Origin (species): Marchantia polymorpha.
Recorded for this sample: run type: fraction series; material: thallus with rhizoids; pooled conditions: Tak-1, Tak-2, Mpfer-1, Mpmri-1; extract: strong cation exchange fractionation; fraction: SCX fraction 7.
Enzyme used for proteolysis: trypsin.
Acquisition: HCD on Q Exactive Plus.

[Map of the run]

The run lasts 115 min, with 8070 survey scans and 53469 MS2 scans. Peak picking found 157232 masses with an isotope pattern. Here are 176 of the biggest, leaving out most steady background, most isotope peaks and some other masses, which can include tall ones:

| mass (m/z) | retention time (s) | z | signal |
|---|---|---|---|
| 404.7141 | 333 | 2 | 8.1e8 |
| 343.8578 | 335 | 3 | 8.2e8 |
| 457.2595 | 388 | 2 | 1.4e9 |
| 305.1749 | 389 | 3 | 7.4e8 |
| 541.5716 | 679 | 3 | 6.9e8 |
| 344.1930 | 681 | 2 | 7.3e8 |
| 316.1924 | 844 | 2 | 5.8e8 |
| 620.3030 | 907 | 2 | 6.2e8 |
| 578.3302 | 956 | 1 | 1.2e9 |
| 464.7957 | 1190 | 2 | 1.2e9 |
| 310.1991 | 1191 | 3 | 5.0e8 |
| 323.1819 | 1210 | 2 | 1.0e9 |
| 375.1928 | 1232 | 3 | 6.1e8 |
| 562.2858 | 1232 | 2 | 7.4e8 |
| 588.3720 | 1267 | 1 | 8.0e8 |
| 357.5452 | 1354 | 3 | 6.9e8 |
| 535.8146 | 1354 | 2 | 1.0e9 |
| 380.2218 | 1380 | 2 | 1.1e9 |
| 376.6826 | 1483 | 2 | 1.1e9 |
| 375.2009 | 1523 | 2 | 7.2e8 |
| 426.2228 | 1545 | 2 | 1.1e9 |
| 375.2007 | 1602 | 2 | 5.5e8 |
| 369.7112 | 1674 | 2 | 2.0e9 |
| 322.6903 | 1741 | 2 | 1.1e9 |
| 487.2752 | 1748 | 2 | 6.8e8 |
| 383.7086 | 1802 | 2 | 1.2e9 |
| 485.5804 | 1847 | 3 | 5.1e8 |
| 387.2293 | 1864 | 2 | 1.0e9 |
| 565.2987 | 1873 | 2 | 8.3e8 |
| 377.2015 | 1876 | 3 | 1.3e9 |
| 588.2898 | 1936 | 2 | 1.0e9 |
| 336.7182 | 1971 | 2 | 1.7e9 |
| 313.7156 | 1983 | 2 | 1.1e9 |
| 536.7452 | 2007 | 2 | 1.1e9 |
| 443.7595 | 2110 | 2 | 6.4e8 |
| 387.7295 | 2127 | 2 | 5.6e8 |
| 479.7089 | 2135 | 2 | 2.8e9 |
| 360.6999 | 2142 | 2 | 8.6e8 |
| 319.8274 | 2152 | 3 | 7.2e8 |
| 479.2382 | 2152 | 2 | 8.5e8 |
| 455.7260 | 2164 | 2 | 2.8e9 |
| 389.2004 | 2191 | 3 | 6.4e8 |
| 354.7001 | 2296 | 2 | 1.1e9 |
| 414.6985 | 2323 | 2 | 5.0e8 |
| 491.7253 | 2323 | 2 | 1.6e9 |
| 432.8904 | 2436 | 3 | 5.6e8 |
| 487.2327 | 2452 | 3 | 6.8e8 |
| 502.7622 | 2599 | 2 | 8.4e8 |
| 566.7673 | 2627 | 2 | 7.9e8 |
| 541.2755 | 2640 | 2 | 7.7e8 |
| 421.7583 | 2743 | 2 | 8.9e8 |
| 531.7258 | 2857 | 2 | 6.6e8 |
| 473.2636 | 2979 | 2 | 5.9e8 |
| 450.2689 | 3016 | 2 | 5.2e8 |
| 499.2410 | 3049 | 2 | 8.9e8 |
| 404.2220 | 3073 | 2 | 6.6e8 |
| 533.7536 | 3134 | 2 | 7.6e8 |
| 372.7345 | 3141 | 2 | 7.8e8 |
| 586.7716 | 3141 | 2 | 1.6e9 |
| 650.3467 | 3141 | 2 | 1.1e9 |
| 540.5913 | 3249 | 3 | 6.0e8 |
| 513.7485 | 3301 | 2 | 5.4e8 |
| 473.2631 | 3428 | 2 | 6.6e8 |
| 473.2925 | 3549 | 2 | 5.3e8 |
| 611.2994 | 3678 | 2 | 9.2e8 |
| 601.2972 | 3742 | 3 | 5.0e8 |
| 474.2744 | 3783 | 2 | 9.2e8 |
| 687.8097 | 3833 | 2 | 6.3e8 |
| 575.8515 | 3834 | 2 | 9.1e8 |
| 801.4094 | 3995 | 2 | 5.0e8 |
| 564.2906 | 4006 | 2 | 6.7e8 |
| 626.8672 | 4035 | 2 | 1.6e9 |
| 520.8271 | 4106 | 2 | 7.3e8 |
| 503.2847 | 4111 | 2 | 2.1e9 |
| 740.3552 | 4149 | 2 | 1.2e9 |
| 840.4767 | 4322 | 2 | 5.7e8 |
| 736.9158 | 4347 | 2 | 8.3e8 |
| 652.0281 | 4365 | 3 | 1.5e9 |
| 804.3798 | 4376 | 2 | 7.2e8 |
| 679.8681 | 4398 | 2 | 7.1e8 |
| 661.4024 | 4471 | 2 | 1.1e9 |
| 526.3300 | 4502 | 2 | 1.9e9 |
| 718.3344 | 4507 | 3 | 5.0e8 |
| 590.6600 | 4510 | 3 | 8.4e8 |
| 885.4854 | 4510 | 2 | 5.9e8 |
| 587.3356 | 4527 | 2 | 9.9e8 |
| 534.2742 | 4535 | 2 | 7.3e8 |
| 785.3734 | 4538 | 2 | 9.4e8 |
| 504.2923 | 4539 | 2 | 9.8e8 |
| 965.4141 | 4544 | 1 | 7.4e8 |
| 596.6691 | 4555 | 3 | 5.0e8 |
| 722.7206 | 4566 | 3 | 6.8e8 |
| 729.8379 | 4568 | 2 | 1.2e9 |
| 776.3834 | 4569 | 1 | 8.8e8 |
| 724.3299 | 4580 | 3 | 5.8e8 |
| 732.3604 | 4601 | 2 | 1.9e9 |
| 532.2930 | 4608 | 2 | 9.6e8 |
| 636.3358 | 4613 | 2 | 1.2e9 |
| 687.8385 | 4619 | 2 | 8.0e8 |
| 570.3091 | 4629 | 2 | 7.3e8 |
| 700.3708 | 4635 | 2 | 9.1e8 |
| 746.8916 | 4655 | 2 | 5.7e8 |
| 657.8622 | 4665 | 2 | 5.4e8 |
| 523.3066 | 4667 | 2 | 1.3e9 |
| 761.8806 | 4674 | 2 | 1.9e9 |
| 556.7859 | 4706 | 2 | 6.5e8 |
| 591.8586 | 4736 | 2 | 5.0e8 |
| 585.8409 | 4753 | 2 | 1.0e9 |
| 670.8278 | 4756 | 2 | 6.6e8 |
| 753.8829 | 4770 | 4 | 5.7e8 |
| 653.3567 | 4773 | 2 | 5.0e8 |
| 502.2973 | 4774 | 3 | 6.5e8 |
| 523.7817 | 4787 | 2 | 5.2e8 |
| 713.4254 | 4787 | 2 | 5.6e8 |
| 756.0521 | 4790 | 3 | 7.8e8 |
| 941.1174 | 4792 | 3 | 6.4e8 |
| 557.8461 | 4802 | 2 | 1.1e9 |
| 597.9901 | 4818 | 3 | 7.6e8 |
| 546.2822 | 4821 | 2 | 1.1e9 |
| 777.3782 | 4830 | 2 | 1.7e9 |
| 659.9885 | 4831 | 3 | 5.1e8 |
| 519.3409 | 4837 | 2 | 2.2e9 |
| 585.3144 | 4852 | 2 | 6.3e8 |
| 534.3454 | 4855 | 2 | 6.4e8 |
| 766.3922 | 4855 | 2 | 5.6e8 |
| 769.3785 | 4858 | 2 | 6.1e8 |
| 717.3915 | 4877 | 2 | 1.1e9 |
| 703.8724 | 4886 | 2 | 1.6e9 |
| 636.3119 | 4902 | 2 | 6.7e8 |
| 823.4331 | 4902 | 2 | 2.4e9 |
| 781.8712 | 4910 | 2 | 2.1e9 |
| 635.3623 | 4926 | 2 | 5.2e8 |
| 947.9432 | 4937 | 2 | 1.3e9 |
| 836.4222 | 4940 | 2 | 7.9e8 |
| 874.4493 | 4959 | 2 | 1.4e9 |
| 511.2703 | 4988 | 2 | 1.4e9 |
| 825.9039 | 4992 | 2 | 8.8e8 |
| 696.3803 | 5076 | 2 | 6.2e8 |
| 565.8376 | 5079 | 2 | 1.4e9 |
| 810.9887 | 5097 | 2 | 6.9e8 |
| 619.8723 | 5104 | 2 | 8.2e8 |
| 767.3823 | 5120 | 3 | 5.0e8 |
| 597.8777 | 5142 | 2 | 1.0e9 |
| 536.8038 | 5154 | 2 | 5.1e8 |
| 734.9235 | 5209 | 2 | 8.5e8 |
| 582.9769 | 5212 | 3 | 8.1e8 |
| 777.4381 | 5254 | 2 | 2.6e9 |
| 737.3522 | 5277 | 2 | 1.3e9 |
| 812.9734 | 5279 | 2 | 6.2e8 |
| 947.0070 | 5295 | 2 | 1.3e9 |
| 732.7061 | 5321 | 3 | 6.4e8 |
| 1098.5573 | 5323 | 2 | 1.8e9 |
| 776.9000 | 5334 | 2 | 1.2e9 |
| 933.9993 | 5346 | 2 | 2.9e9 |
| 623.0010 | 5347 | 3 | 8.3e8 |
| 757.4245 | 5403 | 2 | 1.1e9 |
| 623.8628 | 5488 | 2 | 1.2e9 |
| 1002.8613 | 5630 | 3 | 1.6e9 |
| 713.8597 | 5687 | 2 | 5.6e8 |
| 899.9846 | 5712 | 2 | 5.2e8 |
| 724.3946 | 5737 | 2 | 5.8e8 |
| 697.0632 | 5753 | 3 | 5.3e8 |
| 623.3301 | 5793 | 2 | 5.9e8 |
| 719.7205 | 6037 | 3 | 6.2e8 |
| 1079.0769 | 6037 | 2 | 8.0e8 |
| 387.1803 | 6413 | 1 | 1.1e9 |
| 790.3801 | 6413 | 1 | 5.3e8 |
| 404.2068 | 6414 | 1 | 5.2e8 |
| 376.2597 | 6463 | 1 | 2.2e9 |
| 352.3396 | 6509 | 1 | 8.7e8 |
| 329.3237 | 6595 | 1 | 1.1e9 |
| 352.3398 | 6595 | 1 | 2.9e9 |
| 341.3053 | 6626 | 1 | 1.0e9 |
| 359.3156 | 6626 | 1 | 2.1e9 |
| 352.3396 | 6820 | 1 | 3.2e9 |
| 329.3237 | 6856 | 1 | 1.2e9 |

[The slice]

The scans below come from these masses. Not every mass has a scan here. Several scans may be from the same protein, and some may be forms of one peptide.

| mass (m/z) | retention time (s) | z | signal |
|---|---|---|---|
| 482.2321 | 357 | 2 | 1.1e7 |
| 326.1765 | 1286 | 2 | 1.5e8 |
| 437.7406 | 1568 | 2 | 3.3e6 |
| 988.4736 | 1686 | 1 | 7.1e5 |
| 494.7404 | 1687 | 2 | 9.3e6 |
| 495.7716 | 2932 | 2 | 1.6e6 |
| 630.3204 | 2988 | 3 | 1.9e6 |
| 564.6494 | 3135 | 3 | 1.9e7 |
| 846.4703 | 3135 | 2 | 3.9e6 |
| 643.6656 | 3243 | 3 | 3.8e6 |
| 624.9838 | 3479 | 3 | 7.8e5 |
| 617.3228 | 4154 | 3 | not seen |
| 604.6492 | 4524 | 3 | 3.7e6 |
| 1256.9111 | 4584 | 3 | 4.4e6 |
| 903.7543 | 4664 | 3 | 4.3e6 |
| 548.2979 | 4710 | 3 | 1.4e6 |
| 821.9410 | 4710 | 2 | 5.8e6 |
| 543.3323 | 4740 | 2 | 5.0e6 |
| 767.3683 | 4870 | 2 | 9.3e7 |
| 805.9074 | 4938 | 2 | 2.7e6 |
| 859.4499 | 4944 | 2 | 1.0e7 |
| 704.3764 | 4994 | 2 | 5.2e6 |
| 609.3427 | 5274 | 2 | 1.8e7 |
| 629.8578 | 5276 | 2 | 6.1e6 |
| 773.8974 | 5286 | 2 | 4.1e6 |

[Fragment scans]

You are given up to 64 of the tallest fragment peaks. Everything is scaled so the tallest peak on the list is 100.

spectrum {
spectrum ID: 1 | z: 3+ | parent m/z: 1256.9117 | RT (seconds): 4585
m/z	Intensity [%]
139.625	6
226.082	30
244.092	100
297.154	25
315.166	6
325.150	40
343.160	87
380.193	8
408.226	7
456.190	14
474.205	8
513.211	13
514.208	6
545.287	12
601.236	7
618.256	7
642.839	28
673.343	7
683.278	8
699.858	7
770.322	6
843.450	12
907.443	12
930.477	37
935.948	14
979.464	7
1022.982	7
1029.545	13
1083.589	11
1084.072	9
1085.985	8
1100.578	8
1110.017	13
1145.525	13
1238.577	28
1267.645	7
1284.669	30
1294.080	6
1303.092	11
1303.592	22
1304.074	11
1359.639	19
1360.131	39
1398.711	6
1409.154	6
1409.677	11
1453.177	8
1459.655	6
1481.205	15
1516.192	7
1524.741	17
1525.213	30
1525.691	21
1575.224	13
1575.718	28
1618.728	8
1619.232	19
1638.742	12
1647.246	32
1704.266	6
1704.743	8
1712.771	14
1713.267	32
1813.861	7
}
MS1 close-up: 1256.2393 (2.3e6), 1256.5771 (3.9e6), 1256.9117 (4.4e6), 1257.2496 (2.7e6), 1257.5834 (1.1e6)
Candidate sequences:
1) ENVMGSTSGSVLEGEASSSSGPGSSSNPSAVSGLQHFNK picked at isotope +2, 99%
Source protein: ZFPL1-like U-box domain-containing protein (AXG93_2415s1100, A0A176VVY9)
Ion assignments: 244.092 b2 | 343.160 b3 | 325.150 b3-H2O | 1360.131 y28²⁺ M+1 | 930.477 y8 | 1713.267 y36²⁺ M+1 | 1647.246 y35²⁺ | 1284.669 y12 | 226.082 b2-H2O | 1575.718 y33²⁺ M+1 | 642.839 y12²⁺ | 1238.577 y26²⁺ | 1303.592 y27²⁺ M+1 | 1359.639 y28²⁺ | 1619.232 y34²⁺ M+1 | 1524.741 y32²⁺ | 1481.205 y31²⁺ | 456.190 b4-H2O | 935.948 y19²⁺ | 1712.771 y36²⁺ | 1575.224 y33²⁺ | 513.211 b5-H2O | 1110.017 y23²⁺ | 1029.545 y9 | 1145.525 y24²⁺ | 907.443 y18²⁺ | 843.450 y7 | 1638.742 y35-NH3²⁺ | 545.287 y4 | 1303.092 y27²⁺ | 1618.728 y34²⁺ | 474.205 b4 | 1704.743 b18-H2O | 1100.578 y10 | 618.256 b6 | 699.858 y13²⁺ | 408.226 y3 | 979.464 y20²⁺ | 1516.192 y32-NH3²⁺ | 1813.861 y18 | 601.236 b6-NH3 | 673.343 y5 | 1022.982 y21²⁺ | 1267.645 y12-NH3 | 315.166 a3 | 1704.266 y36-NH3²⁺ | 1398.711 y13 | 1409.154 y29²⁺ | 1459.655 b15-H2O | 1294.080 y27-H2O²⁺

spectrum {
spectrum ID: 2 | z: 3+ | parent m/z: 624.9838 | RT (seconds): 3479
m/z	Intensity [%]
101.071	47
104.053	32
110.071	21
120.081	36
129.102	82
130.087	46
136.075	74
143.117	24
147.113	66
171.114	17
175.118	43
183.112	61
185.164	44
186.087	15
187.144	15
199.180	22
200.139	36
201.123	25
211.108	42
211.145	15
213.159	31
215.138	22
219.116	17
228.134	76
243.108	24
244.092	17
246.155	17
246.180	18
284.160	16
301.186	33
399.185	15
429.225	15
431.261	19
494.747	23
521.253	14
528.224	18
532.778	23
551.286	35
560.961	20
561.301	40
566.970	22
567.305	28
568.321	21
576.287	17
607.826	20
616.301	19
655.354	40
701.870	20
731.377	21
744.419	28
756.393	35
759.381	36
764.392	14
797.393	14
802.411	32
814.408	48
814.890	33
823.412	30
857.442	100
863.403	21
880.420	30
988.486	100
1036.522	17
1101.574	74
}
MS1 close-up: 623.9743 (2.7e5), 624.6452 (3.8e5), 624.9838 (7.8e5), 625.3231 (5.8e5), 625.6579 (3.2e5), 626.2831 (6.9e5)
Candidate sequences:
1) LNQDSTLLMTTSHNAVK, 90%
Source protein: Small-subunit processome Utp12 domain-containing protein (AXG93_786s1060, A0A176WHU0)
Ion assignments: 988.486 y9 | 857.442 y8 | 129.102 y1-H2O | 228.134 b2 | 1101.574 y10 | 147.113 y1 | 814.408 y15-H2O²⁺ | 101.071 Q immonium | 130.087 y1-NH3 | 211.108 b2-NH3 | 655.354 y6 | 200.139 a2 | 759.381 y14²⁺ | 756.393 y7 | 551.286 y10²⁺ | 814.890 y15-NH3²⁺ | 104.053 M immonium | 823.412 y15²⁺ | 880.420 y16²⁺ | 243.108 int(NQ) | 143.117 int(AV-CO) | 494.747 y9²⁺ | 215.138 int(TL) | 110.071 H immonium | 568.321 y5 | 701.870 y13²⁺ | 607.826 y11²⁺ | 431.261 y4 | 246.180 y2 | 171.114 int(AV) | 244.092 int(QD) | 186.087 int(NA) | 187.144 int(TL-CO) | 429.225 y8²⁺

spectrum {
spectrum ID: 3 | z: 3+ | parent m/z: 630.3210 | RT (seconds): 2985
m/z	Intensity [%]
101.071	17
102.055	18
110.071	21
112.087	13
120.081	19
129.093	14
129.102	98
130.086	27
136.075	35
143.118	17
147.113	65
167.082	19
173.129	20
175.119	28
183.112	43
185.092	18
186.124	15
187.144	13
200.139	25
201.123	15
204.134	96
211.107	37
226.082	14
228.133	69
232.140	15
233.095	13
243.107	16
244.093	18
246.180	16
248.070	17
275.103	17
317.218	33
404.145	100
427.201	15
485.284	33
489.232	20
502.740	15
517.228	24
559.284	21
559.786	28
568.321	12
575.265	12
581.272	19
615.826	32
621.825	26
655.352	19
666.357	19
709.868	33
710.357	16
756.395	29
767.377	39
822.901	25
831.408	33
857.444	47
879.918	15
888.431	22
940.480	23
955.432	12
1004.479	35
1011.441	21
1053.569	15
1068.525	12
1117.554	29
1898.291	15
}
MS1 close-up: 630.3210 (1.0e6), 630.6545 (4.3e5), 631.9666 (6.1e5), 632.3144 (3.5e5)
Compared with scan 2, the neutral mass is about 16.01 Da heavier. Shared peaks include scan 2's b2, y1, y2, y5, y6, y7 and y8. Shifted by that mass, divided by the ion's charge: scan 2's y9 to 1004.479, y9²⁺ to 502.740, y10²⁺ to 559.284, y11²⁺ to 615.826, y13²⁺ to 709.868.
Candidate sequences:
1) LNQDSTLLM(+15.99)TTSHNAVK, 99%
Source protein: Small-subunit processome Utp12 domain-containing protein (AXG93_786s1060, A0A176WHU0)
Ion assignments: 129.102 y1-H2O | 228.133 b2 | 147.113 y1 | 857.444 y8 | 767.377 y14²⁺ | 211.107 b2-NH3 | 1004.479 y9 | 831.408 y15²⁺ | 317.218 y3 | 709.868 y13²⁺ | 615.826 y11²⁺ | 1117.554 y10 | 756.395 y7 | 559.786 y10²⁺ M+1 | 130.086 y1-NH3 | 200.139 a2 | 822.901 y15-NH3²⁺ | 940.480 y9-CH4SO | 888.431 y16²⁺ | 110.071 H immonium | 559.284 y10²⁺ | 666.357 y12²⁺ | 655.352 y6 | 244.093 int(QD) | 101.071 Q immonium | 246.180 y2 | 243.107 int(NQ) | 1053.569 y10-CH4SO | 879.918 y16-NH3²⁺ | 502.740 y9²⁺ | 568.321 y5

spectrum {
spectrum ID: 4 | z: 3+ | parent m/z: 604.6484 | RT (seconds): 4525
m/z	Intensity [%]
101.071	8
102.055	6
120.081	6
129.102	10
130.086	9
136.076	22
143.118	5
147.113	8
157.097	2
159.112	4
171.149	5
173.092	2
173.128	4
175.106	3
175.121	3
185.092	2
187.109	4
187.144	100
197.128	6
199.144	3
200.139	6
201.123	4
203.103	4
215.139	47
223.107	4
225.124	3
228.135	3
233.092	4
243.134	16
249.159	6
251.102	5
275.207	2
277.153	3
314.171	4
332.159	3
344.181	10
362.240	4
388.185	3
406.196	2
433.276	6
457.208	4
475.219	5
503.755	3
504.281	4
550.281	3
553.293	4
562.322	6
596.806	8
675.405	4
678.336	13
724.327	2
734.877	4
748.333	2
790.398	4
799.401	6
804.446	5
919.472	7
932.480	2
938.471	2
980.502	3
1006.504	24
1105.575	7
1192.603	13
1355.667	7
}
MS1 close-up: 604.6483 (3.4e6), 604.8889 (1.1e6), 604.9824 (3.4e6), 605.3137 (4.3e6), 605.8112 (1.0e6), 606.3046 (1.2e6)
Candidate sequences:
1) TLEIYSVSDELEASKK, 99%
Source protein: Small-subunit processome Utp12 domain-containing protein (AXG93_786s1060, A0A176WHU0)
Ion assignments: 187.144 a2 | 215.139 b2 | 1006.504 y9 | 136.076 Y immonium | 243.134 int(LE) | 678.336 y12²⁺ | 1192.603 y11 | 129.102 y1-H2O | 344.181 b3 | 130.086 y1-NH3 | 147.113 y1 | 596.806 y11²⁺ | 1105.575 y10 | 1355.667 y12 | 919.472 y8 | 249.159 int(IY-CO) | 102.055 E immonium | 799.401 y14²⁺ | 433.276 y4 | 197.128 b2-H2O | 562.322 y5 | 804.446 y7 | 251.102 int(YS) | 187.109 int(SV) | 159.112 int(SV-CO) | 553.293 y10²⁺ | 675.405 y6 | 314.171 int(LEA) | 362.240 y3 | 223.107 int(YS-CO) | 734.877 y13²⁺ | 790.398 y14-H2O²⁺ | 233.092 int(YS-H2O) | 388.185 int(EIY-H2O) | 503.755 y9²⁺ | 277.153 int(IY) | 225.124 int(LE-H2O) | 275.207 y2 | 406.196 int(EIY)

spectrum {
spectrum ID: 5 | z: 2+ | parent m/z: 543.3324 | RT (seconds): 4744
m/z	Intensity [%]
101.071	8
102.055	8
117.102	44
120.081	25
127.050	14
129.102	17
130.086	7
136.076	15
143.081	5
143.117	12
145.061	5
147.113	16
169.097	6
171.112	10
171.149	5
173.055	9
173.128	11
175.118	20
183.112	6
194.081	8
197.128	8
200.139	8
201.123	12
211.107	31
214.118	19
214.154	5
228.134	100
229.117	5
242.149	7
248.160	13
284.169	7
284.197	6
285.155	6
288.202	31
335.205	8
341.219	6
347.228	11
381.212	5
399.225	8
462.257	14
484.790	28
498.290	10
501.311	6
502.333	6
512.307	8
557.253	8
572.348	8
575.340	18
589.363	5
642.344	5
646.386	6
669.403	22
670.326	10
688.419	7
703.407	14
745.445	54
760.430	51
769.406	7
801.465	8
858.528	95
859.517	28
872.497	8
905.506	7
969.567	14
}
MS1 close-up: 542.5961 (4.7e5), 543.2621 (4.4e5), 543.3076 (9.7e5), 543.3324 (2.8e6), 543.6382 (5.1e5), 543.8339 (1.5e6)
Candidate sequences:
1) VQLGLLDVTK, 99%
Source protein: Mannan O-acetyltransferase 1 (MOAT1, A0A2R6WRT0)
Ion assignments: 228.134 b2 | 858.528 y8 | 745.445 y7 | 211.107 b2-NH3 | 484.790 y9-H2O²⁺ | 575.340 y5 | 129.102 y1-H2O | 147.113 y1 | 969.567 y9-NH3 | 462.257 y4 | 248.160 y2 | 201.123 int(VT) | 143.117 int(LG-CO) | 173.128 int(VT-CO) | 347.228 y3 | 171.112 int(LG) | 399.225 int(GLLD) | 101.071 Q immonium | 200.139 a2 | 242.149 int(QL) | 130.086 y1-NH3 | 688.419 y6 | 284.197 int(LGL) | 183.112 int(VT-H2O) | 341.219 b3 | 214.154 int(QL-CO) | 229.117 int(LD) | 381.212 b4-NH3

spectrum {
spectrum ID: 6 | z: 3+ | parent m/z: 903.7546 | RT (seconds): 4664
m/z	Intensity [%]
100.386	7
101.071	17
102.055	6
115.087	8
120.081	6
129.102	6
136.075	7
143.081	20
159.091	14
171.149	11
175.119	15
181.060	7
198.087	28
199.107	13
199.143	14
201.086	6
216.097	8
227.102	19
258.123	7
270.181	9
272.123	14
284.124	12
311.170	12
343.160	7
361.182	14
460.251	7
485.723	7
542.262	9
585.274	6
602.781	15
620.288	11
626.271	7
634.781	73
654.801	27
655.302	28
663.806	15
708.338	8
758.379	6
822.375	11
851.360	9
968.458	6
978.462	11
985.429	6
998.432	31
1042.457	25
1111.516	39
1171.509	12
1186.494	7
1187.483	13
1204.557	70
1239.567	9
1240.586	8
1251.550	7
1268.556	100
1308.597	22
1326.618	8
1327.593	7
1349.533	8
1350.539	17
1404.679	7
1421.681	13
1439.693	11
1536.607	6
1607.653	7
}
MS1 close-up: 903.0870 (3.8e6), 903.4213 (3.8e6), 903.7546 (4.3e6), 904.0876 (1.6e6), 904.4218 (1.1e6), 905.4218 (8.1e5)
Candidate sequences:
1) AAEAANAHDFIQSLPEGYNTM(+15.99)VGER picked at isotope +2, 99%
Source protein: ABC transporter B family member 28 (Mp_6g21450, A0AAF6BUJ3)
Ion assignments: 1268.556 y11 | 634.781 y11²⁺ | 1204.557 y11-CH4SO | 1111.516 b11 | 998.432 b10 | 655.302 b13-H2O²⁺ M+1 | 198.087 int(QS-H2O) | 654.801 b13-H2O²⁺ | 1042.457 y9 | 1308.597 b13-H2O | 143.081 b2 | 227.102 int(PE) | 101.071 Q immonium | 602.781 y11-CH4SO²⁺ | 175.119 y1 | 663.806 b13²⁺ | 361.182 y3 | 272.123 b3 | 199.107 int(PE-CO) | 1421.681 b14-H2O | 1171.509 y10 | 284.124 int(PEG) | 978.462 y9-CH4SO | 822.375 y7 | 1439.693 b14 | 620.288 b12²⁺ | 1239.567 b12 | 851.360 b9 | 115.087 a2 | 216.097 int(QS) | 1326.618 b13 | 708.338 y6 | 626.271 y11-NH3²⁺ | 460.251 y4 | 136.075 Y immonium | 343.160 b4 | 1404.679 y13-CH4SO | 201.086 int(AE) | 985.429 y8 | 102.055 E immonium | 120.081 F immonium | 758.379 y7-CH4SO

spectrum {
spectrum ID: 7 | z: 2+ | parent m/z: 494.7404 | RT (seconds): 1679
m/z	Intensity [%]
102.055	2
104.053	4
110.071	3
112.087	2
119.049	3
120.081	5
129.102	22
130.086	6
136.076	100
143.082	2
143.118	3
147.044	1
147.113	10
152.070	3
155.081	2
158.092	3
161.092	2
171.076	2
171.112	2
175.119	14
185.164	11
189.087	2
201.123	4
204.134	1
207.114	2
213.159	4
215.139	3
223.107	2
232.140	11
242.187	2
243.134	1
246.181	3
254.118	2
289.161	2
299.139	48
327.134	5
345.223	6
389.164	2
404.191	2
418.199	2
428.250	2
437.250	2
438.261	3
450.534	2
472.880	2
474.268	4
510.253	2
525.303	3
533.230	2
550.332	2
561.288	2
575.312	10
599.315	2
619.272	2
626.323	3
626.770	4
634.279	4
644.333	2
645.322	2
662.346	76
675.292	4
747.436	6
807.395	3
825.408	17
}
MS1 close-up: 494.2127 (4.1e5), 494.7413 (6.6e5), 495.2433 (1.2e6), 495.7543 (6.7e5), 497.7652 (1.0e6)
Candidate sequences:
1) YYSTEAVR, 99%
Source protein: 2,4-dienoyl-CoA reductase [(3E)-enoyl-CoA-producing] (AXG93_517s1190, A0A176VKY1)
Ion assignments: 136.076 Y immonium | 662.346 y6 | 299.139 a2 | 825.408 y7 | 175.119 y1 | 575.312 y5 | 345.223 y3 | 327.134 b2 | 474.268 y4 | 807.395 y7-H2O | 158.092 y1-NH3 | 143.118 int(AV-CO) | 644.333 y6-H2O | 161.092 int(ST-CO) | 112.087 R-NH3 immonium | 102.055 E immonium | 645.322 y6-NH3 | 189.087 int(ST) | 171.076 int(ST-H2O) | 389.164 int(STEA) | 171.112 int(AV)

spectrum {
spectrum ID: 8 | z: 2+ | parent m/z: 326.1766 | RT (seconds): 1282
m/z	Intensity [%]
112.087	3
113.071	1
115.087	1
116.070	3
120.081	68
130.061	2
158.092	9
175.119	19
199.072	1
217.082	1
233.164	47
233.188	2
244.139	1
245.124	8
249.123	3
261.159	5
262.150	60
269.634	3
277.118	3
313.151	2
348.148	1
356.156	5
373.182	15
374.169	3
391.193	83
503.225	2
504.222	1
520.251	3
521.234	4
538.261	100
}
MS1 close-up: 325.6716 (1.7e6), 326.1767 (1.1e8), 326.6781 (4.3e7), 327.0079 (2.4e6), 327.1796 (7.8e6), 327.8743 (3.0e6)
Candidate sequences: no confident match

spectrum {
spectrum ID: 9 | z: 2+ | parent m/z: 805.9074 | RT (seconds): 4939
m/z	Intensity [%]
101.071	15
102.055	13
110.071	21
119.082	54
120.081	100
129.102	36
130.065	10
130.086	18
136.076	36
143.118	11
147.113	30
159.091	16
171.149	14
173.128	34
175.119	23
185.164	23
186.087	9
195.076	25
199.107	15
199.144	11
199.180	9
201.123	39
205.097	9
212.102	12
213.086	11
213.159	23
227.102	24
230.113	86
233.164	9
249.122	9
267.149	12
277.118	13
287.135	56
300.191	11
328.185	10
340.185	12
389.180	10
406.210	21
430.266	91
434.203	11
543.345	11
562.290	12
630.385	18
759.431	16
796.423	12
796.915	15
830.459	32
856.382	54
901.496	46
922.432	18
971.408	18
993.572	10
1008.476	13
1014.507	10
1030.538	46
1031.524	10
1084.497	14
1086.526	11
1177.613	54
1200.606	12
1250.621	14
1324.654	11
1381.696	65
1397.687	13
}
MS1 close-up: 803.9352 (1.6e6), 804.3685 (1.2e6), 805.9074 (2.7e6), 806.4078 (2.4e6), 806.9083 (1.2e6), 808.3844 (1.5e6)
Candidate sequences:
1) TQGFFEAAESLPSVK, 99%
Source protein: Uncharacterized protein (AXG93_2852s1450, A0A176WMF3)
Ion assignments: 120.081 F immonium | 430.266 y4 | 230.113 b2 | 1381.696 y13 | 287.135 b3 | 1177.613 y11 | 901.496 y9 | 1030.538 y10 | 201.123 int(SL) | 129.102 y1-H2O | 173.128 int(SL-CO) | 830.459 y8 | 147.113 y1 | 406.210 a4 | 130.086 y1-NH3 | 630.385 y6 | 759.431 y7 | 101.071 Q immonium | 277.118 int(FE) | 102.055 E immonium | 212.102 b2-H2O | 213.086 b2-NH3 | 543.345 y5 | 434.203 b4 | 186.087 int(QG) | 249.122 int(FE-CO) | 205.097 int(GF)

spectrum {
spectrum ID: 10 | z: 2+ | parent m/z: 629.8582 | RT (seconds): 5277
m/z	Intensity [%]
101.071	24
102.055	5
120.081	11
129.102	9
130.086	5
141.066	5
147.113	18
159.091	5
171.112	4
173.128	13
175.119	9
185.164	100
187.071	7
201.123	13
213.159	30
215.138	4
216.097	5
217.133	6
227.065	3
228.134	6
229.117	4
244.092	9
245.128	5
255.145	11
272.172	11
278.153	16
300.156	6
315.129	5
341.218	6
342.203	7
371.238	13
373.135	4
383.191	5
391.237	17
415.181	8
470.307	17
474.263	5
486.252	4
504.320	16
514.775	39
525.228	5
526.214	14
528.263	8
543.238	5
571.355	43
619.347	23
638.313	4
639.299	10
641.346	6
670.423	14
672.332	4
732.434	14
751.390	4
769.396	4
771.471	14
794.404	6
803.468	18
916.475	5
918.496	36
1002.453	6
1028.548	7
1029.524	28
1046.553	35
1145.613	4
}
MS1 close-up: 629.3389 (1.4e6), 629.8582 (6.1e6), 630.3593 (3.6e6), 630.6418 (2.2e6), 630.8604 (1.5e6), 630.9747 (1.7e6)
Candidate sequences:
1) LVQDALDILMK, 99%
Source protein: ABC transporter B family member 28 (Mp_6g21450, A0AAF6BUJ3)
Ion assignments: 185.164 a2 | 514.775 y9-H2O²⁺ | 918.496 y8 | 1046.553 y9 | 213.159 b2 | 1029.524 y9-NH3 | 101.071 Q immonium | 619.347 y5 | 803.468 y7 | 147.113 y1 | 391.237 y3 | 504.320 y4 | 278.153 y2 | 732.434 y6 | 201.123 int(LD-CO) | 244.092 int(QD) | 129.102 y1-H2O | 415.181 int(DALD) | 187.071 int(DA) | 342.203 int(LDI) | 1028.548 y9-H2O | 228.134 int(VQ) | 300.156 int(DAL) | 341.218 b3 | 130.086 y1-NH3 | 216.097 int(QD-CO) | 315.129 int(QDA) | 1145.613 y10 | 229.117 int(LD)
Apparently also in the isolation window: LGVTDWNTDITVTVVPR (3+, m/z 629.34): 171.112 b2 | 175.119 y1 | 272.172 y2 | 371.238 y3 | 470.307 y4 | 486.252 b5 | 571.355 y5 | 670.423 y6 | 672.332 b6 | 771.471 y7 | 1002.453 b9

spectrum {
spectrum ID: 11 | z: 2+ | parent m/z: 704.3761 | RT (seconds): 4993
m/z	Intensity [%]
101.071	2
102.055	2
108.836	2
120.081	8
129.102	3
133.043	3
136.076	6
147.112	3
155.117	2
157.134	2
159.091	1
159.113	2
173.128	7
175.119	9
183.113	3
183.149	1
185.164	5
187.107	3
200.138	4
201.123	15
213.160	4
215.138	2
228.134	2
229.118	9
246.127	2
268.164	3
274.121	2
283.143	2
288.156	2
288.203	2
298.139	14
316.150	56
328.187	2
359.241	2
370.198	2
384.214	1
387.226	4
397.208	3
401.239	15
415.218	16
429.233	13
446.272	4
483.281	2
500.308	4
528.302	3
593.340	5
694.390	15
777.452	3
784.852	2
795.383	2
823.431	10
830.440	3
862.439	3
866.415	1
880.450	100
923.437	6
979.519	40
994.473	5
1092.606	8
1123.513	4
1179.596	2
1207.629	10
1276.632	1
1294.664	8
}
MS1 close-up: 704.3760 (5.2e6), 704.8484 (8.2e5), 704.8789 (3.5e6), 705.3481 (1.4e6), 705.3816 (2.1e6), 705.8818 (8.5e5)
Candidate sequences:
1) ISDLVGETFSAIR, 99%
Source protein: ABC transporter B family member 28 (Mp_6g21450, A0AAF6BUJ3)
Ion assignments: 880.450 y8 | 316.150 b3 | 979.519 y9 | 415.218 int(SDLV) | 401.239 a4 | 201.123 b2 | 694.390 y6 | 298.139 b3-H2O | 429.233 b4 | 1207.629 y11 | 823.431 y7 | 175.119 y1 | 229.118 int(DL) | 120.081 F immonium | 1294.664 y12 | 1092.606 y10 | 173.128 a2 | 593.340 y5 | 185.164 int(LV-CO) | 213.160 int(LV) | 500.308 a5 | 446.272 y4 | 528.302 b5 | 862.439 y8-H2O | 183.113 b2-H2O | 288.203 y2 | 359.241 y3 | 328.187 int(DLV) | 288.156 a3 | 102.055 E immonium

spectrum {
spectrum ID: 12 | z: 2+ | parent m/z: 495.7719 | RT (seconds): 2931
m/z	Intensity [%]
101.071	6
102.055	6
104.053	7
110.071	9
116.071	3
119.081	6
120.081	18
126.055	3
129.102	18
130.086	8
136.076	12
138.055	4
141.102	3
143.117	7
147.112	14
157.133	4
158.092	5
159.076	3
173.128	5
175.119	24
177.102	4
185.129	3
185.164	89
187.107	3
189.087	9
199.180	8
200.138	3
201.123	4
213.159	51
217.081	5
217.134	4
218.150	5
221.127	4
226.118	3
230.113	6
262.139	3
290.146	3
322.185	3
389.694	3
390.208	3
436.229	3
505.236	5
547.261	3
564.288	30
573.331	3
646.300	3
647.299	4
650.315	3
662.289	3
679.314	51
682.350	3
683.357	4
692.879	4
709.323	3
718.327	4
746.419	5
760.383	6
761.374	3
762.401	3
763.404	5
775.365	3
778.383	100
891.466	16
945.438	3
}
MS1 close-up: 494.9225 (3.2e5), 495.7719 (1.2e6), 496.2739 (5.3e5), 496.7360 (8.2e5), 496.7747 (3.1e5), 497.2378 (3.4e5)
Candidate sequences:
1) VLVDQNFR, 99%
Source protein: F-box domain-containing protein (Mp_7g11670, A0AAF6BYI1)
Ion assignments: 778.383 y6 | 185.164 a2 | 213.159 b2 | 679.314 y5 | 564.288 y4 | 175.119 y1 | 120.081 F immonium | 891.466 y7 | 101.071 Q immonium | 158.092 y1-NH3 | 389.694 y6²⁺ | 322.185 y2 | 547.261 y4-NH3 | 662.289 y5-NH3 | 436.229 y3

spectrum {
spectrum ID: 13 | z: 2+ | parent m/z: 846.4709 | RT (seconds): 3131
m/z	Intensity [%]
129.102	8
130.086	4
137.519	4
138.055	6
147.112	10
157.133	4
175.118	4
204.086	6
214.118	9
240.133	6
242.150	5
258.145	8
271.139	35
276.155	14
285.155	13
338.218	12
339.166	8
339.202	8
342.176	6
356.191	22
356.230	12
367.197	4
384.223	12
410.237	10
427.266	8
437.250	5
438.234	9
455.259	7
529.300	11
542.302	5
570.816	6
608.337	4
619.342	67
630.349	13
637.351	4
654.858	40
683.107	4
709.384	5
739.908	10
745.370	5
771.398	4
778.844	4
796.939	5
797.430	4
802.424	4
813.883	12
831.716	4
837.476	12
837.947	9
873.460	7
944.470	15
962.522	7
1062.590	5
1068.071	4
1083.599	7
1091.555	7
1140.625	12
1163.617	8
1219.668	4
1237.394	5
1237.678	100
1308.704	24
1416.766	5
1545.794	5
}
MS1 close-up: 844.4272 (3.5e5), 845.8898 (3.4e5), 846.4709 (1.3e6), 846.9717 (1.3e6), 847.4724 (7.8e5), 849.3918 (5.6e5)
Candidate sequences:
1) VNGIAPGPIKDTPGVEK, 99%
Source protein: 2,4-dienoyl-CoA reductase [(3E)-enoyl-CoA-producing] (AXG93_517s1190, A0A176VKY1)
Ion assignments: 1237.678 y12 | 619.342 y12²⁺ | 654.858 y13²⁺ | 271.139 b3 | 1308.704 y13 | 356.191 int(NGIA) | 276.155 y2 | 630.349 y6 | 285.155 int(NGI) | 384.223 b4 | 356.230 a4 | 1140.625 y11 | 529.300 y5 | 739.908 y15²⁺ | 147.112 y1 | 214.118 b2 | 837.947 parent-NH3²⁺ | 438.234 b5-NH3 | 129.102 y1-H2O | 258.145 y2-H2O | 427.266 a5 | 339.202 int(GIAP) | 1083.599 y10 | 455.259 b5 | 873.460 y8 | 570.816 y11²⁺ | 745.370 y7 | 1062.590 b11 | 796.939 y16²⁺ | 242.150 int(GIA) | 437.250 b5-H2O | 1416.766 b15 | 542.302 y10²⁺ | 608.337 int(PGPIKD) | 1219.668 y12-H2O | 130.086 y1-NH3 | 367.197 b4-NH3

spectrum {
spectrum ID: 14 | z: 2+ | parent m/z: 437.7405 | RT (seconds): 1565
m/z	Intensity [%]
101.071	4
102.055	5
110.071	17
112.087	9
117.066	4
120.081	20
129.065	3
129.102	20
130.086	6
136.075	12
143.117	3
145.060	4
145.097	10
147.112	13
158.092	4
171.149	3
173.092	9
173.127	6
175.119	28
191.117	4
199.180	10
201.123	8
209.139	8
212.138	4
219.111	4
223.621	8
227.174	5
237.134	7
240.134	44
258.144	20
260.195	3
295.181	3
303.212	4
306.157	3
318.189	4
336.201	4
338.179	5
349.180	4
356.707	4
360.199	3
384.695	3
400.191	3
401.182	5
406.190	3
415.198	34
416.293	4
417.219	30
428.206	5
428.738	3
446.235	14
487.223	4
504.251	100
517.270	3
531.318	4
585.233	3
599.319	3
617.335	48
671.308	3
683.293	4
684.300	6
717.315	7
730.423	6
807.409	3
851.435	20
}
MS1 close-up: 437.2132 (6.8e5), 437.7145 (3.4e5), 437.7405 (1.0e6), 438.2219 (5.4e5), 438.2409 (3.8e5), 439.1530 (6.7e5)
Candidate sequences:
1) GSLLSGGQR, 99%
Source protein: ABC transporter B family member 28 (Mp_6g21450, A0AAF6BUJ3)
Ion assignments: 504.251 y5 | 617.335 y6 | 240.134 b3-H2O | 417.219 y4 | 175.119 y1 | 258.144 b3 | 199.180 int(LL-CO) | 112.087 R-NH3 immonium | 201.123 int(SL) | 730.423 y7 | 173.127 int(SL-CO) | 227.174 int(LL) | 145.060 b2 | 158.092 y1-NH3 | 101.071 Q immonium | 117.066 a2 | 487.223 y5-NH3 | 356.707 y7-H2O²⁺ | 400.191 y4-NH3 | 599.319 y6-H2O | 360.199 y3 | 428.738 parent-H2O²⁺

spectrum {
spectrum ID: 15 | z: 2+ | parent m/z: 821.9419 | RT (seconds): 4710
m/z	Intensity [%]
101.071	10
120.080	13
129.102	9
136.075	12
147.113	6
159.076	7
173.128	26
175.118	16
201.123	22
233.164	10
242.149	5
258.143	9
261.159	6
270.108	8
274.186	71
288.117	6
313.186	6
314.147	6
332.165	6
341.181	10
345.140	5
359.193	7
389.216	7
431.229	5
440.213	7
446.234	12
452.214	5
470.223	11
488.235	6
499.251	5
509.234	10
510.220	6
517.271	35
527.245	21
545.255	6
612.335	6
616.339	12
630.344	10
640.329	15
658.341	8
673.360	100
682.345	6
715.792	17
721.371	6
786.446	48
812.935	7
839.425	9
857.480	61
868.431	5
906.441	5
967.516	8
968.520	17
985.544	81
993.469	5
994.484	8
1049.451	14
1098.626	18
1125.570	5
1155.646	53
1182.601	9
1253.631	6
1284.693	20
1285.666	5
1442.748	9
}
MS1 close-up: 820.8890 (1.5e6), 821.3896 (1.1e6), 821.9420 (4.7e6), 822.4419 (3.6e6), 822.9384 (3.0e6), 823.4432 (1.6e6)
Candidate sequences:
1) SLGTEGIQAIGVAGDVR, 99%
Source protein: 2,4-dienoyl-CoA reductase [(3E)-enoyl-CoA-producing] (AXG93_517s1190, A0A176VKY1)
Ion assignments: 673.360 y7 | 985.544 y10 | 274.186 y2 | 857.480 y9 | 1155.646 y12 | 786.446 y8 | 517.271 y5 | 173.128 a2 | 201.123 b2 | 527.245 b6-H2O | 1284.693 y13 | 1098.626 y11 | 968.520 y10-NH3 | 175.118 y1 | 640.329 b7-H2O | 616.339 y6 | 446.234 y4 | 470.223 b5-H2O | 101.071 Q immonium | 341.181 b4-H2O | 630.344 a7 | 258.143 b3 | 839.425 b9-H2O | 1442.748 y15 | 270.108 int(GTE-H2O) | 658.341 b7 | 359.193 b4 | 159.076 int(GT) | 389.216 y3 | 812.935 parent-H2O²⁺ | 288.117 int(GTE) | 313.186 int(IQA) | 488.235 b5 | 545.255 b6 | 242.149 int(IQ) | 345.140 int(GTEG)

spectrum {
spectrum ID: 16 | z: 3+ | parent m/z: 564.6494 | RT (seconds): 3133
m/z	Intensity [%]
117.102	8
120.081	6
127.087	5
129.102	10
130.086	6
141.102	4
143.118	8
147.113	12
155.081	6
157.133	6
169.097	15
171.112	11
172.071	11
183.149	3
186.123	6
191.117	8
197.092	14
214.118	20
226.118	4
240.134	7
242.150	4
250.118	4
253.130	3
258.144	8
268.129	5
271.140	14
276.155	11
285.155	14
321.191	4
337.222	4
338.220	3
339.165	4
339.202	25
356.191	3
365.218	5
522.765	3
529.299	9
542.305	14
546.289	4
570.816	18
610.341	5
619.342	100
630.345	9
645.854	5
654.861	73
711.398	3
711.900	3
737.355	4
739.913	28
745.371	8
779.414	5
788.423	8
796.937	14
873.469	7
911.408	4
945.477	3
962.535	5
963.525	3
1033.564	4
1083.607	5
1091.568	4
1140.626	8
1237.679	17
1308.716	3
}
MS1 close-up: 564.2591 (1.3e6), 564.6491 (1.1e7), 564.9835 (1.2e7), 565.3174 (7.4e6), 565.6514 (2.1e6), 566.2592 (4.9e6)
Same neutral mass as scan 13, at another charge and at about the same time. Shared peaks include scan 13's y11, y11²⁺, y12, y12²⁺, y13, y13²⁺, y15²⁺ and y16²⁺.
Candidate sequences:
1) VNGIAPGPIKDTPGVEK, 99%
Source protein: 2,4-dienoyl-CoA reductase [(3E)-enoyl-CoA-producing] (AXG93_517s1190, A0A176VKY1)
Ion assignments: 619.342 y12²⁺ | 654.861 y13²⁺ | 739.913 y15²⁺ | 339.202 int(GIAP) | 214.118 b2 | 570.816 y11²⁺ | 1237.679 y12 | 169.097 int(AP) | 271.140 b3 | 796.937 y16²⁺ | 542.305 y10²⁺ | 285.155 int(NGI) | 197.092 b2-NH3 | 147.113 y1 | 171.112 int(GI) | 276.155 y2 | 172.071 int(NG) | 129.102 y1-H2O | 529.299 y5 | 630.345 y6 | 745.371 y7 | 143.118 int(GI-CO) | 1140.626 y11 | 258.144 y2-H2O | 788.423 y16-NH3²⁺ | 873.469 y8 | 186.123 a2 | 130.086 y1-NH3 | 155.081 int(PG) | 645.854 y13-H2O²⁺ | 365.218 int(PGPI) | 127.087 int(PG-CO) | 1083.607 y10 | 610.341 y12-H2O²⁺ | 242.150 int(GIA) | 141.102 int(AP-CO) | 226.118 int(APG) | 711.900 y14²⁺ M+1 | 1308.716 y13 | 711.398 y14²⁺ | 253.130 b3-H2O | 356.191 int(NGIA)

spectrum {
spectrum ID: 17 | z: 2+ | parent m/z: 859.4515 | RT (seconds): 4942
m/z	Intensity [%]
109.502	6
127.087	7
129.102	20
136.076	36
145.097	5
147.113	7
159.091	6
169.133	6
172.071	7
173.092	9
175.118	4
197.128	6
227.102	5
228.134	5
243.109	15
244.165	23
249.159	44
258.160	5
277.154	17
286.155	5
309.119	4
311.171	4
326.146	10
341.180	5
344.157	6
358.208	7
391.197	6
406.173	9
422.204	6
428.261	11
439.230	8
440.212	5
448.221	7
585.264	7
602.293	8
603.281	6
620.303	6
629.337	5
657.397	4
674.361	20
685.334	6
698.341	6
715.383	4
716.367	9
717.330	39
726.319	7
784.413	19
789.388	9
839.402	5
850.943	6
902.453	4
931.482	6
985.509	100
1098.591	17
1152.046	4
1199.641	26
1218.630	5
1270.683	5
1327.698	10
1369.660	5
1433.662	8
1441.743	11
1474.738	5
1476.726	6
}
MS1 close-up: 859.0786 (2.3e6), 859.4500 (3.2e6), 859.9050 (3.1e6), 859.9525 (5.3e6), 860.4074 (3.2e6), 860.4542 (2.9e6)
Candidate sequences:
1) YINGATLPVDGGNWIK, 99%
Source protein: 2,4-dienoyl-CoA reductase [(3E)-enoyl-CoA-producing] (AXG93_517s1190, A0A176VKY1)
Ion assignments: 985.509 y9 | 249.159 a2 | 136.076 Y immonium | 1199.641 y11 | 129.102 y1-H2O | 674.361 y6 | 277.154 b2 | 1098.591 y10 | 243.109 int(NGA) | 1441.743 y14 | 1327.698 y13 | 173.092 int(AT) | 716.367 b7-NH3 | 789.388 y7 | 602.293 b6-H2O | 448.221 b4 | 147.113 y1 | 172.071 int(NG) | 391.197 b3 | 603.281 b6-NH3 | 197.128 int(PV) | 169.133 int(PV-CO) | 620.303 b6 | 159.091 W immonium | 344.157 int(NGAT) | 850.943 parent-NH3²⁺ | 145.097 int(AT-CO) | 228.134 int(IN) | 1270.683 y12 | 715.383 b7-H2O
Apparently also in the isolation window: VWPEEM(+15.99)FPMQPVGR (2+, m/z 859.91): 175.118 y1 | 286.155 b2 | 428.261 y4 | 784.413 y7 | 931.482 y8 | 1433.662 y12

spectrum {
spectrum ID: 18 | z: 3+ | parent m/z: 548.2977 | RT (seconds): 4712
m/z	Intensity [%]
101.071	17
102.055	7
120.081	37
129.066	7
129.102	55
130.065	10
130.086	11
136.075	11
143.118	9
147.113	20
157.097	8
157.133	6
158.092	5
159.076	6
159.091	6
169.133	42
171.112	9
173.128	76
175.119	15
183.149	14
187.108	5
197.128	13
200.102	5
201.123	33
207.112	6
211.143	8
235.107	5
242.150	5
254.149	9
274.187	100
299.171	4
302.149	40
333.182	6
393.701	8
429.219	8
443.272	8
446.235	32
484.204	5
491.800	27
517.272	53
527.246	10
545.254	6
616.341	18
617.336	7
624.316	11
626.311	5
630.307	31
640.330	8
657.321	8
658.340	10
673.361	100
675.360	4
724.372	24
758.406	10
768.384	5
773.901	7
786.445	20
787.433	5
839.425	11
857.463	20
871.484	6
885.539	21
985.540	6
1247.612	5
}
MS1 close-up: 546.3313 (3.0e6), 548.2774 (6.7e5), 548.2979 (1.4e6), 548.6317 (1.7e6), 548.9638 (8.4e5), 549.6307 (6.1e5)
The same neutral mass as scan 15, at another charge and at about the same time. Recurring here: that scan's y1, y2, y4, y5, y6, y7, y8 and y10.
Candidate sequences:
1) SLGTEGIQAIGVAGDVR, 99%
Source protein: 2,4-dienoyl-CoA reductase [(3E)-enoyl-CoA-producing] (AXG93_517s1190, A0A176VKY1)
Ion assignments: 673.361 y7 | 274.187 y2 | 173.128 a2 | 129.102 int(GV-CO) | 517.272 y5 | 201.123 b2 | 446.235 y4 | 786.445 y8 | 616.341 y6 | 101.071 Q immonium | 175.119 y1 | 839.425 b9-H2O | 527.246 b6-H2O | 658.340 b7 | 171.112 int(LG) | 143.118 int(LG-CO) | 640.330 b7-H2O | 157.097 int(GV) | 102.055 E immonium | 129.066 int(AG) | 545.254 b6 | 159.076 int(GT) | 985.540 y10 | 768.384 b8-H2O | 242.150 int(IQ) | 200.102 int(QA) | 158.092 y1-NH3 | 299.171 int(GIQ)

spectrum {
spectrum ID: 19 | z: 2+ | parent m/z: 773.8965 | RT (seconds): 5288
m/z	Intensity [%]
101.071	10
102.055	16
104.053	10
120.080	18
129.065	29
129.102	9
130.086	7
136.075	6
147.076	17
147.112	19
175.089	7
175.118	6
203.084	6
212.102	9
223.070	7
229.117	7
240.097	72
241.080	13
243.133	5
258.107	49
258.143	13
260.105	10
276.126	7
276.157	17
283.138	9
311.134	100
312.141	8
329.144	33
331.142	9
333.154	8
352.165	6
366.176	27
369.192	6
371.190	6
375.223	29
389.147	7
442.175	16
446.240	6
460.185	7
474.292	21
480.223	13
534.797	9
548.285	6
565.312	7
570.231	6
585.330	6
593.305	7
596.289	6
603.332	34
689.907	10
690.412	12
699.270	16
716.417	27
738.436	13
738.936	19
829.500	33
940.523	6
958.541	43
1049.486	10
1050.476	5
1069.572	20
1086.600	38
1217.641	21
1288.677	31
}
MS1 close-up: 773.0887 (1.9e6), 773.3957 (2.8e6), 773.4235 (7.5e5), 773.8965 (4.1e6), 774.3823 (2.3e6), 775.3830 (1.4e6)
Candidate sequences: none found

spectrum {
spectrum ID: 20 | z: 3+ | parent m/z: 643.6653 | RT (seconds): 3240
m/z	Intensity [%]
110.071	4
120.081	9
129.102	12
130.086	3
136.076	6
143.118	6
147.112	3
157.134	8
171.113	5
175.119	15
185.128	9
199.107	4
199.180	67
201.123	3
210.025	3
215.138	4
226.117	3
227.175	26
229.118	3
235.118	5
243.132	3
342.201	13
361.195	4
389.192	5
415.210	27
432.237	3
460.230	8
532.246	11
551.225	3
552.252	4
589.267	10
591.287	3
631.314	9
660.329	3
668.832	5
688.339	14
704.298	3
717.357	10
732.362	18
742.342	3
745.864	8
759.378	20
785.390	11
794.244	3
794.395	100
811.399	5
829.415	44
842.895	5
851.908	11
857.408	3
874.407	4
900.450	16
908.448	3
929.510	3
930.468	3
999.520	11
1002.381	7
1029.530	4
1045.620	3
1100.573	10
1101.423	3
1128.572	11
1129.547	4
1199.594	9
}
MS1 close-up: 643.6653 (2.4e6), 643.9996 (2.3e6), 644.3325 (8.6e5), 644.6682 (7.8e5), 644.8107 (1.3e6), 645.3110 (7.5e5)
Candidate sequences:
1) LLDPGPHAEVAPTVNNER, 99%
Source protein: 1-phosphatidylinositol-4-phosphate 5-kinase (AXG93_1762s1080, A0A176W926)
Ion assignments: 794.395 y15²⁺ | 199.180 a2 | 829.415 y7 | 415.210 y7²⁺ | 227.175 b2 | 732.362 y6 | 900.450 y8 | 175.119 y1 | 342.201 b3 | 999.520 y9 | 851.908 y16²⁺ | 785.390 y15-H2O²⁺ | 532.246 y4 | 717.357 y13²⁺ | 589.267 int(PGPHAE) | 1100.573 b11 | 1199.594 y11 | 631.314 y5 | 745.864 y14²⁺ | 460.230 int(PGPHA) | 143.118 int(VA-CO) | 235.118 int(PH) | 842.895 y16-H2O²⁺ | 811.399 y7-H2O | 389.192 int(PGPH) | 171.113 int(VA) | 668.832 y12²⁺ | 199.107 int(PT) | 110.071 H immonium | 1029.530 b10 | 908.448 y17²⁺ | 229.118 int(LD) | 930.468 b9 | 201.123 int(TV)

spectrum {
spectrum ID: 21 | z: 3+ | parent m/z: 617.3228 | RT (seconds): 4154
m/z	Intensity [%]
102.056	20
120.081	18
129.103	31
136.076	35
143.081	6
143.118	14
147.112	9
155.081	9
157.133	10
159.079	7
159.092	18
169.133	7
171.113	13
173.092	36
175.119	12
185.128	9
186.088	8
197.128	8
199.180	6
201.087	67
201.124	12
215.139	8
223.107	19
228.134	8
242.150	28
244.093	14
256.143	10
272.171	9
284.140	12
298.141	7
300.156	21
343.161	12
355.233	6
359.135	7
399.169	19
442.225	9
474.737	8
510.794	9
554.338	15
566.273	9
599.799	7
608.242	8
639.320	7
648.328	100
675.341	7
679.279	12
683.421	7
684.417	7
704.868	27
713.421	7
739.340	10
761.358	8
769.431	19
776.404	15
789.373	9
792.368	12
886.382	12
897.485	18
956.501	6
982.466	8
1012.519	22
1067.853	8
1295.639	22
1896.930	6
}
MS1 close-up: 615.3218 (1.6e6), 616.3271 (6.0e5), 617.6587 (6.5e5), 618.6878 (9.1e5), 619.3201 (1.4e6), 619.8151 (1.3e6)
Candidate sequences:
1) AEVAALPWDGASGAPRPGK, 99%
Source protein: Uncharacterized protein (AXG93_1617s1030, A0A176W6Q8)
Ion assignments: 648.328 y13²⁺ | 201.087 b2 | 173.092 a2 | 129.103 y1-H2O | 242.150 int(VAA) | 704.868 y14²⁺ | 1295.639 y13 | 1012.519 y11 | 300.156 b3 | 102.056 E immonium | 769.431 y8 | 159.092 W immonium | 897.485 y10 | 554.338 y5 | 244.093 int(DGA) | 143.118 int(VA-CO) | 171.113 int(VA) | 284.140 int(PW) | 157.133 int(AL-CO) | 256.143 int(PW-CO) | 442.225 b5 | 185.128 int(AL) | 147.112 y1 | 155.081 int(PG) | 639.320 y13-H2O²⁺ | 359.135 int(WDG) | 599.799 y12²⁺ | 143.081 int(AA) | 355.233 int(VAAL)

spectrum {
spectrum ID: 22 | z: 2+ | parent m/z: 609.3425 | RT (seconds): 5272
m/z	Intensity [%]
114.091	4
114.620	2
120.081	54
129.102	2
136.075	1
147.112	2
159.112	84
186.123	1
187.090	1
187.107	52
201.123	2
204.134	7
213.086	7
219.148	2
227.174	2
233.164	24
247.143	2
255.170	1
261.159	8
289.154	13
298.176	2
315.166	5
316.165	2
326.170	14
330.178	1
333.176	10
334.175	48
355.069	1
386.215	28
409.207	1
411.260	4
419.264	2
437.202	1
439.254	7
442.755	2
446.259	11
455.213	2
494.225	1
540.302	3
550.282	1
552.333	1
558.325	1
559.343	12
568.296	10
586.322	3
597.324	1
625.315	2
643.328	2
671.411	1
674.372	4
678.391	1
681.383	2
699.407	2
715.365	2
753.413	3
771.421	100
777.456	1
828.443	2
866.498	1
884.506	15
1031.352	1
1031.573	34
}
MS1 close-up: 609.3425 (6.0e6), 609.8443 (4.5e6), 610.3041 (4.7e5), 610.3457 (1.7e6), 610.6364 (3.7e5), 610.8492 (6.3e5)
Candidate sequences:
1) SVFLPDILEGK, 99%
Source protein: 2,4-dienoyl-CoA reductase [(3E)-enoyl-CoA-producing] (AXG93_517s1190, A0A176VKY1)
Ion assignments: 771.421 y7 | 159.112 a2 | 120.081 F immonium | 187.107 b2 | 334.175 b3 | 1031.573 y9 | 386.215 y7²⁺ | 233.164 int(FL-CO) | 884.506 y8 | 326.170 int(LPD) | 559.343 y5 | 446.259 y4 | 568.296 int(PDILE) | 333.176 y3 | 261.159 int(FL) | 439.254 int(LPDI) | 213.086 int(PD) | 204.134 y2 | 315.166 y3-H2O | 674.372 y6 | 753.413 y7-H2O | 625.315 int(PDILEG) | 247.143 int(VF) | 147.112 y1 | 219.148 int(VF-CO) | 316.165 b3-H2O | 129.102 y1-H2O | 442.755 y8²⁺ | 227.174 int(IL) | 186.123 y2-H2O | 866.498 y8-H2O

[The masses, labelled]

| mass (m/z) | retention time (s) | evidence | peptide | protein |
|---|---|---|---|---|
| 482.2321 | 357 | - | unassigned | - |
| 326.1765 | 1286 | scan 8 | unassigned | - |
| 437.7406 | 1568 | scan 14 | GSLLSGGQR | ABC transporter B family member 28 (A0AAF6BUJ3) |
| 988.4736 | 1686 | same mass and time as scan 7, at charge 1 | YYSTEAVR | 2,4-dienoyl-CoA reductase [(3E)-enoyl-CoA-producing] (A0A176VKY1) |
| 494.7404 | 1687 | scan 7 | YYSTEAVR | 2,4-dienoyl-CoA reductase [(3E)-enoyl-CoA-producing] (A0A176VKY1) |
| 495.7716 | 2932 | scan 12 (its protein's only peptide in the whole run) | VLVDQNFR | F-box domain-containing protein (A0AAF6BYI1) (rests on one peptide) |
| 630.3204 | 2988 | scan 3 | LNQDSTLLM(+15.99)TTSHNAVK | Small-subunit processome Utp12 domain-containing protein (A0A176WHU0) |
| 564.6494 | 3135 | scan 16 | VNGIAPGPIKDTPGVEK | 2,4-dienoyl-CoA reductase [(3E)-enoyl-CoA-producing] (A0A176VKY1) |
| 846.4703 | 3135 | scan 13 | VNGIAPGPIKDTPGVEK | 2,4-dienoyl-CoA reductase [(3E)-enoyl-CoA-producing] (A0A176VKY1) |
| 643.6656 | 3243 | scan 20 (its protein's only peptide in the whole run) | LLDPGPHAEVAPTVNNER | 1-phosphatidylinositol-4-phosphate 5-kinase (A0A176W926) (rests on one peptide) |
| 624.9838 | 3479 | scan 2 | LNQDSTLLMTTSHNAVK | Small-subunit processome Utp12 domain-containing protein (A0A176WHU0) |
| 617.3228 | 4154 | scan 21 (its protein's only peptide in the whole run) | AEVAALPWDGASGAPRPGK | Uncharacterized protein (A0A176W6Q8) (rests on one peptide) |
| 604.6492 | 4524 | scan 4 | TLEIYSVSDELEASKK | Small-subunit processome Utp12 domain-containing protein (A0A176WHU0) |
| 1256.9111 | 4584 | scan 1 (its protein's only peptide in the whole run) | ENVMGSTSGSVLEGEASSSSGPGSSSNPSAVSGLQHFNK picked at isotope +2 | ZFPL1-like U-box domain-containing protein (A0A176VVY9) (rests on one peptide) |
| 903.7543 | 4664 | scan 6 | AAEAANAHDFIQSLPEGYNTM(+15.99)VGER picked at isotope +2 | ABC transporter B family member 28 (A0AAF6BUJ3) |
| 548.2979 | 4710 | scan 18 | SLGTEGIQAIGVAGDVR | 2,4-dienoyl-CoA reductase [(3E)-enoyl-CoA-producing] (A0A176VKY1) |
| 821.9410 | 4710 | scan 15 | SLGTEGIQAIGVAGDVR | 2,4-dienoyl-CoA reductase [(3E)-enoyl-CoA-producing] (A0A176VKY1) |
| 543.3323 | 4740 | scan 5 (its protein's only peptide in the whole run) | VQLGLLDVTK | MOAT1 (rests on one peptide) |
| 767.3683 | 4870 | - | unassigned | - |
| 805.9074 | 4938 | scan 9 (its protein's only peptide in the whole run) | TQGFFEAAESLPSVK | Uncharacterized protein (A0A176WMF3) (rests on one peptide) |
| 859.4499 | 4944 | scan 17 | YINGATLPVDGGNWIK | 2,4-dienoyl-CoA reductase [(3E)-enoyl-CoA-producing] (A0A176VKY1) |
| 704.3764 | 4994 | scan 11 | ISDLVGETFSAIR | ABC transporter B family member 28 (A0AAF6BUJ3) |
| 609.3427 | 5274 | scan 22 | SVFLPDILEGK | 2,4-dienoyl-CoA reductase [(3E)-enoyl-CoA-producing] (A0A176VKY1) |
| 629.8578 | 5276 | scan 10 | LVQDALDILMK | ABC transporter B family member 28 (A0AAF6BUJ3) |
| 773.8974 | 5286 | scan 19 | unassigned | - |

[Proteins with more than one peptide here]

- Scans 2, 3 and 4: 2 peptides of Small-subunit processome Utp12 domain-containing protein (AXG93_786s1060, A0A176WHU0). These scans cover residues 283-298 and 410-426 of its 936 residues.
- Scans 6, 10, 11 and 14: 4 peptides of ABC transporter B family member 28 (Mp_6g21450, A0AAF6BUJ3). These scans cover residues 339-351, 633-666 and 698-708 of its 764 residues.
- Scans 7, 13, 15, 16, 17, 18 and 22: 5 peptides of 2,4-dienoyl-CoA reductase [(3E)-enoyl-CoA-producing] (AXG93_517s1190, A0A176VKY1). These scans cover residues 5-15, 57-73, 196-212, 247-262 and 266-273 of its 293 residues.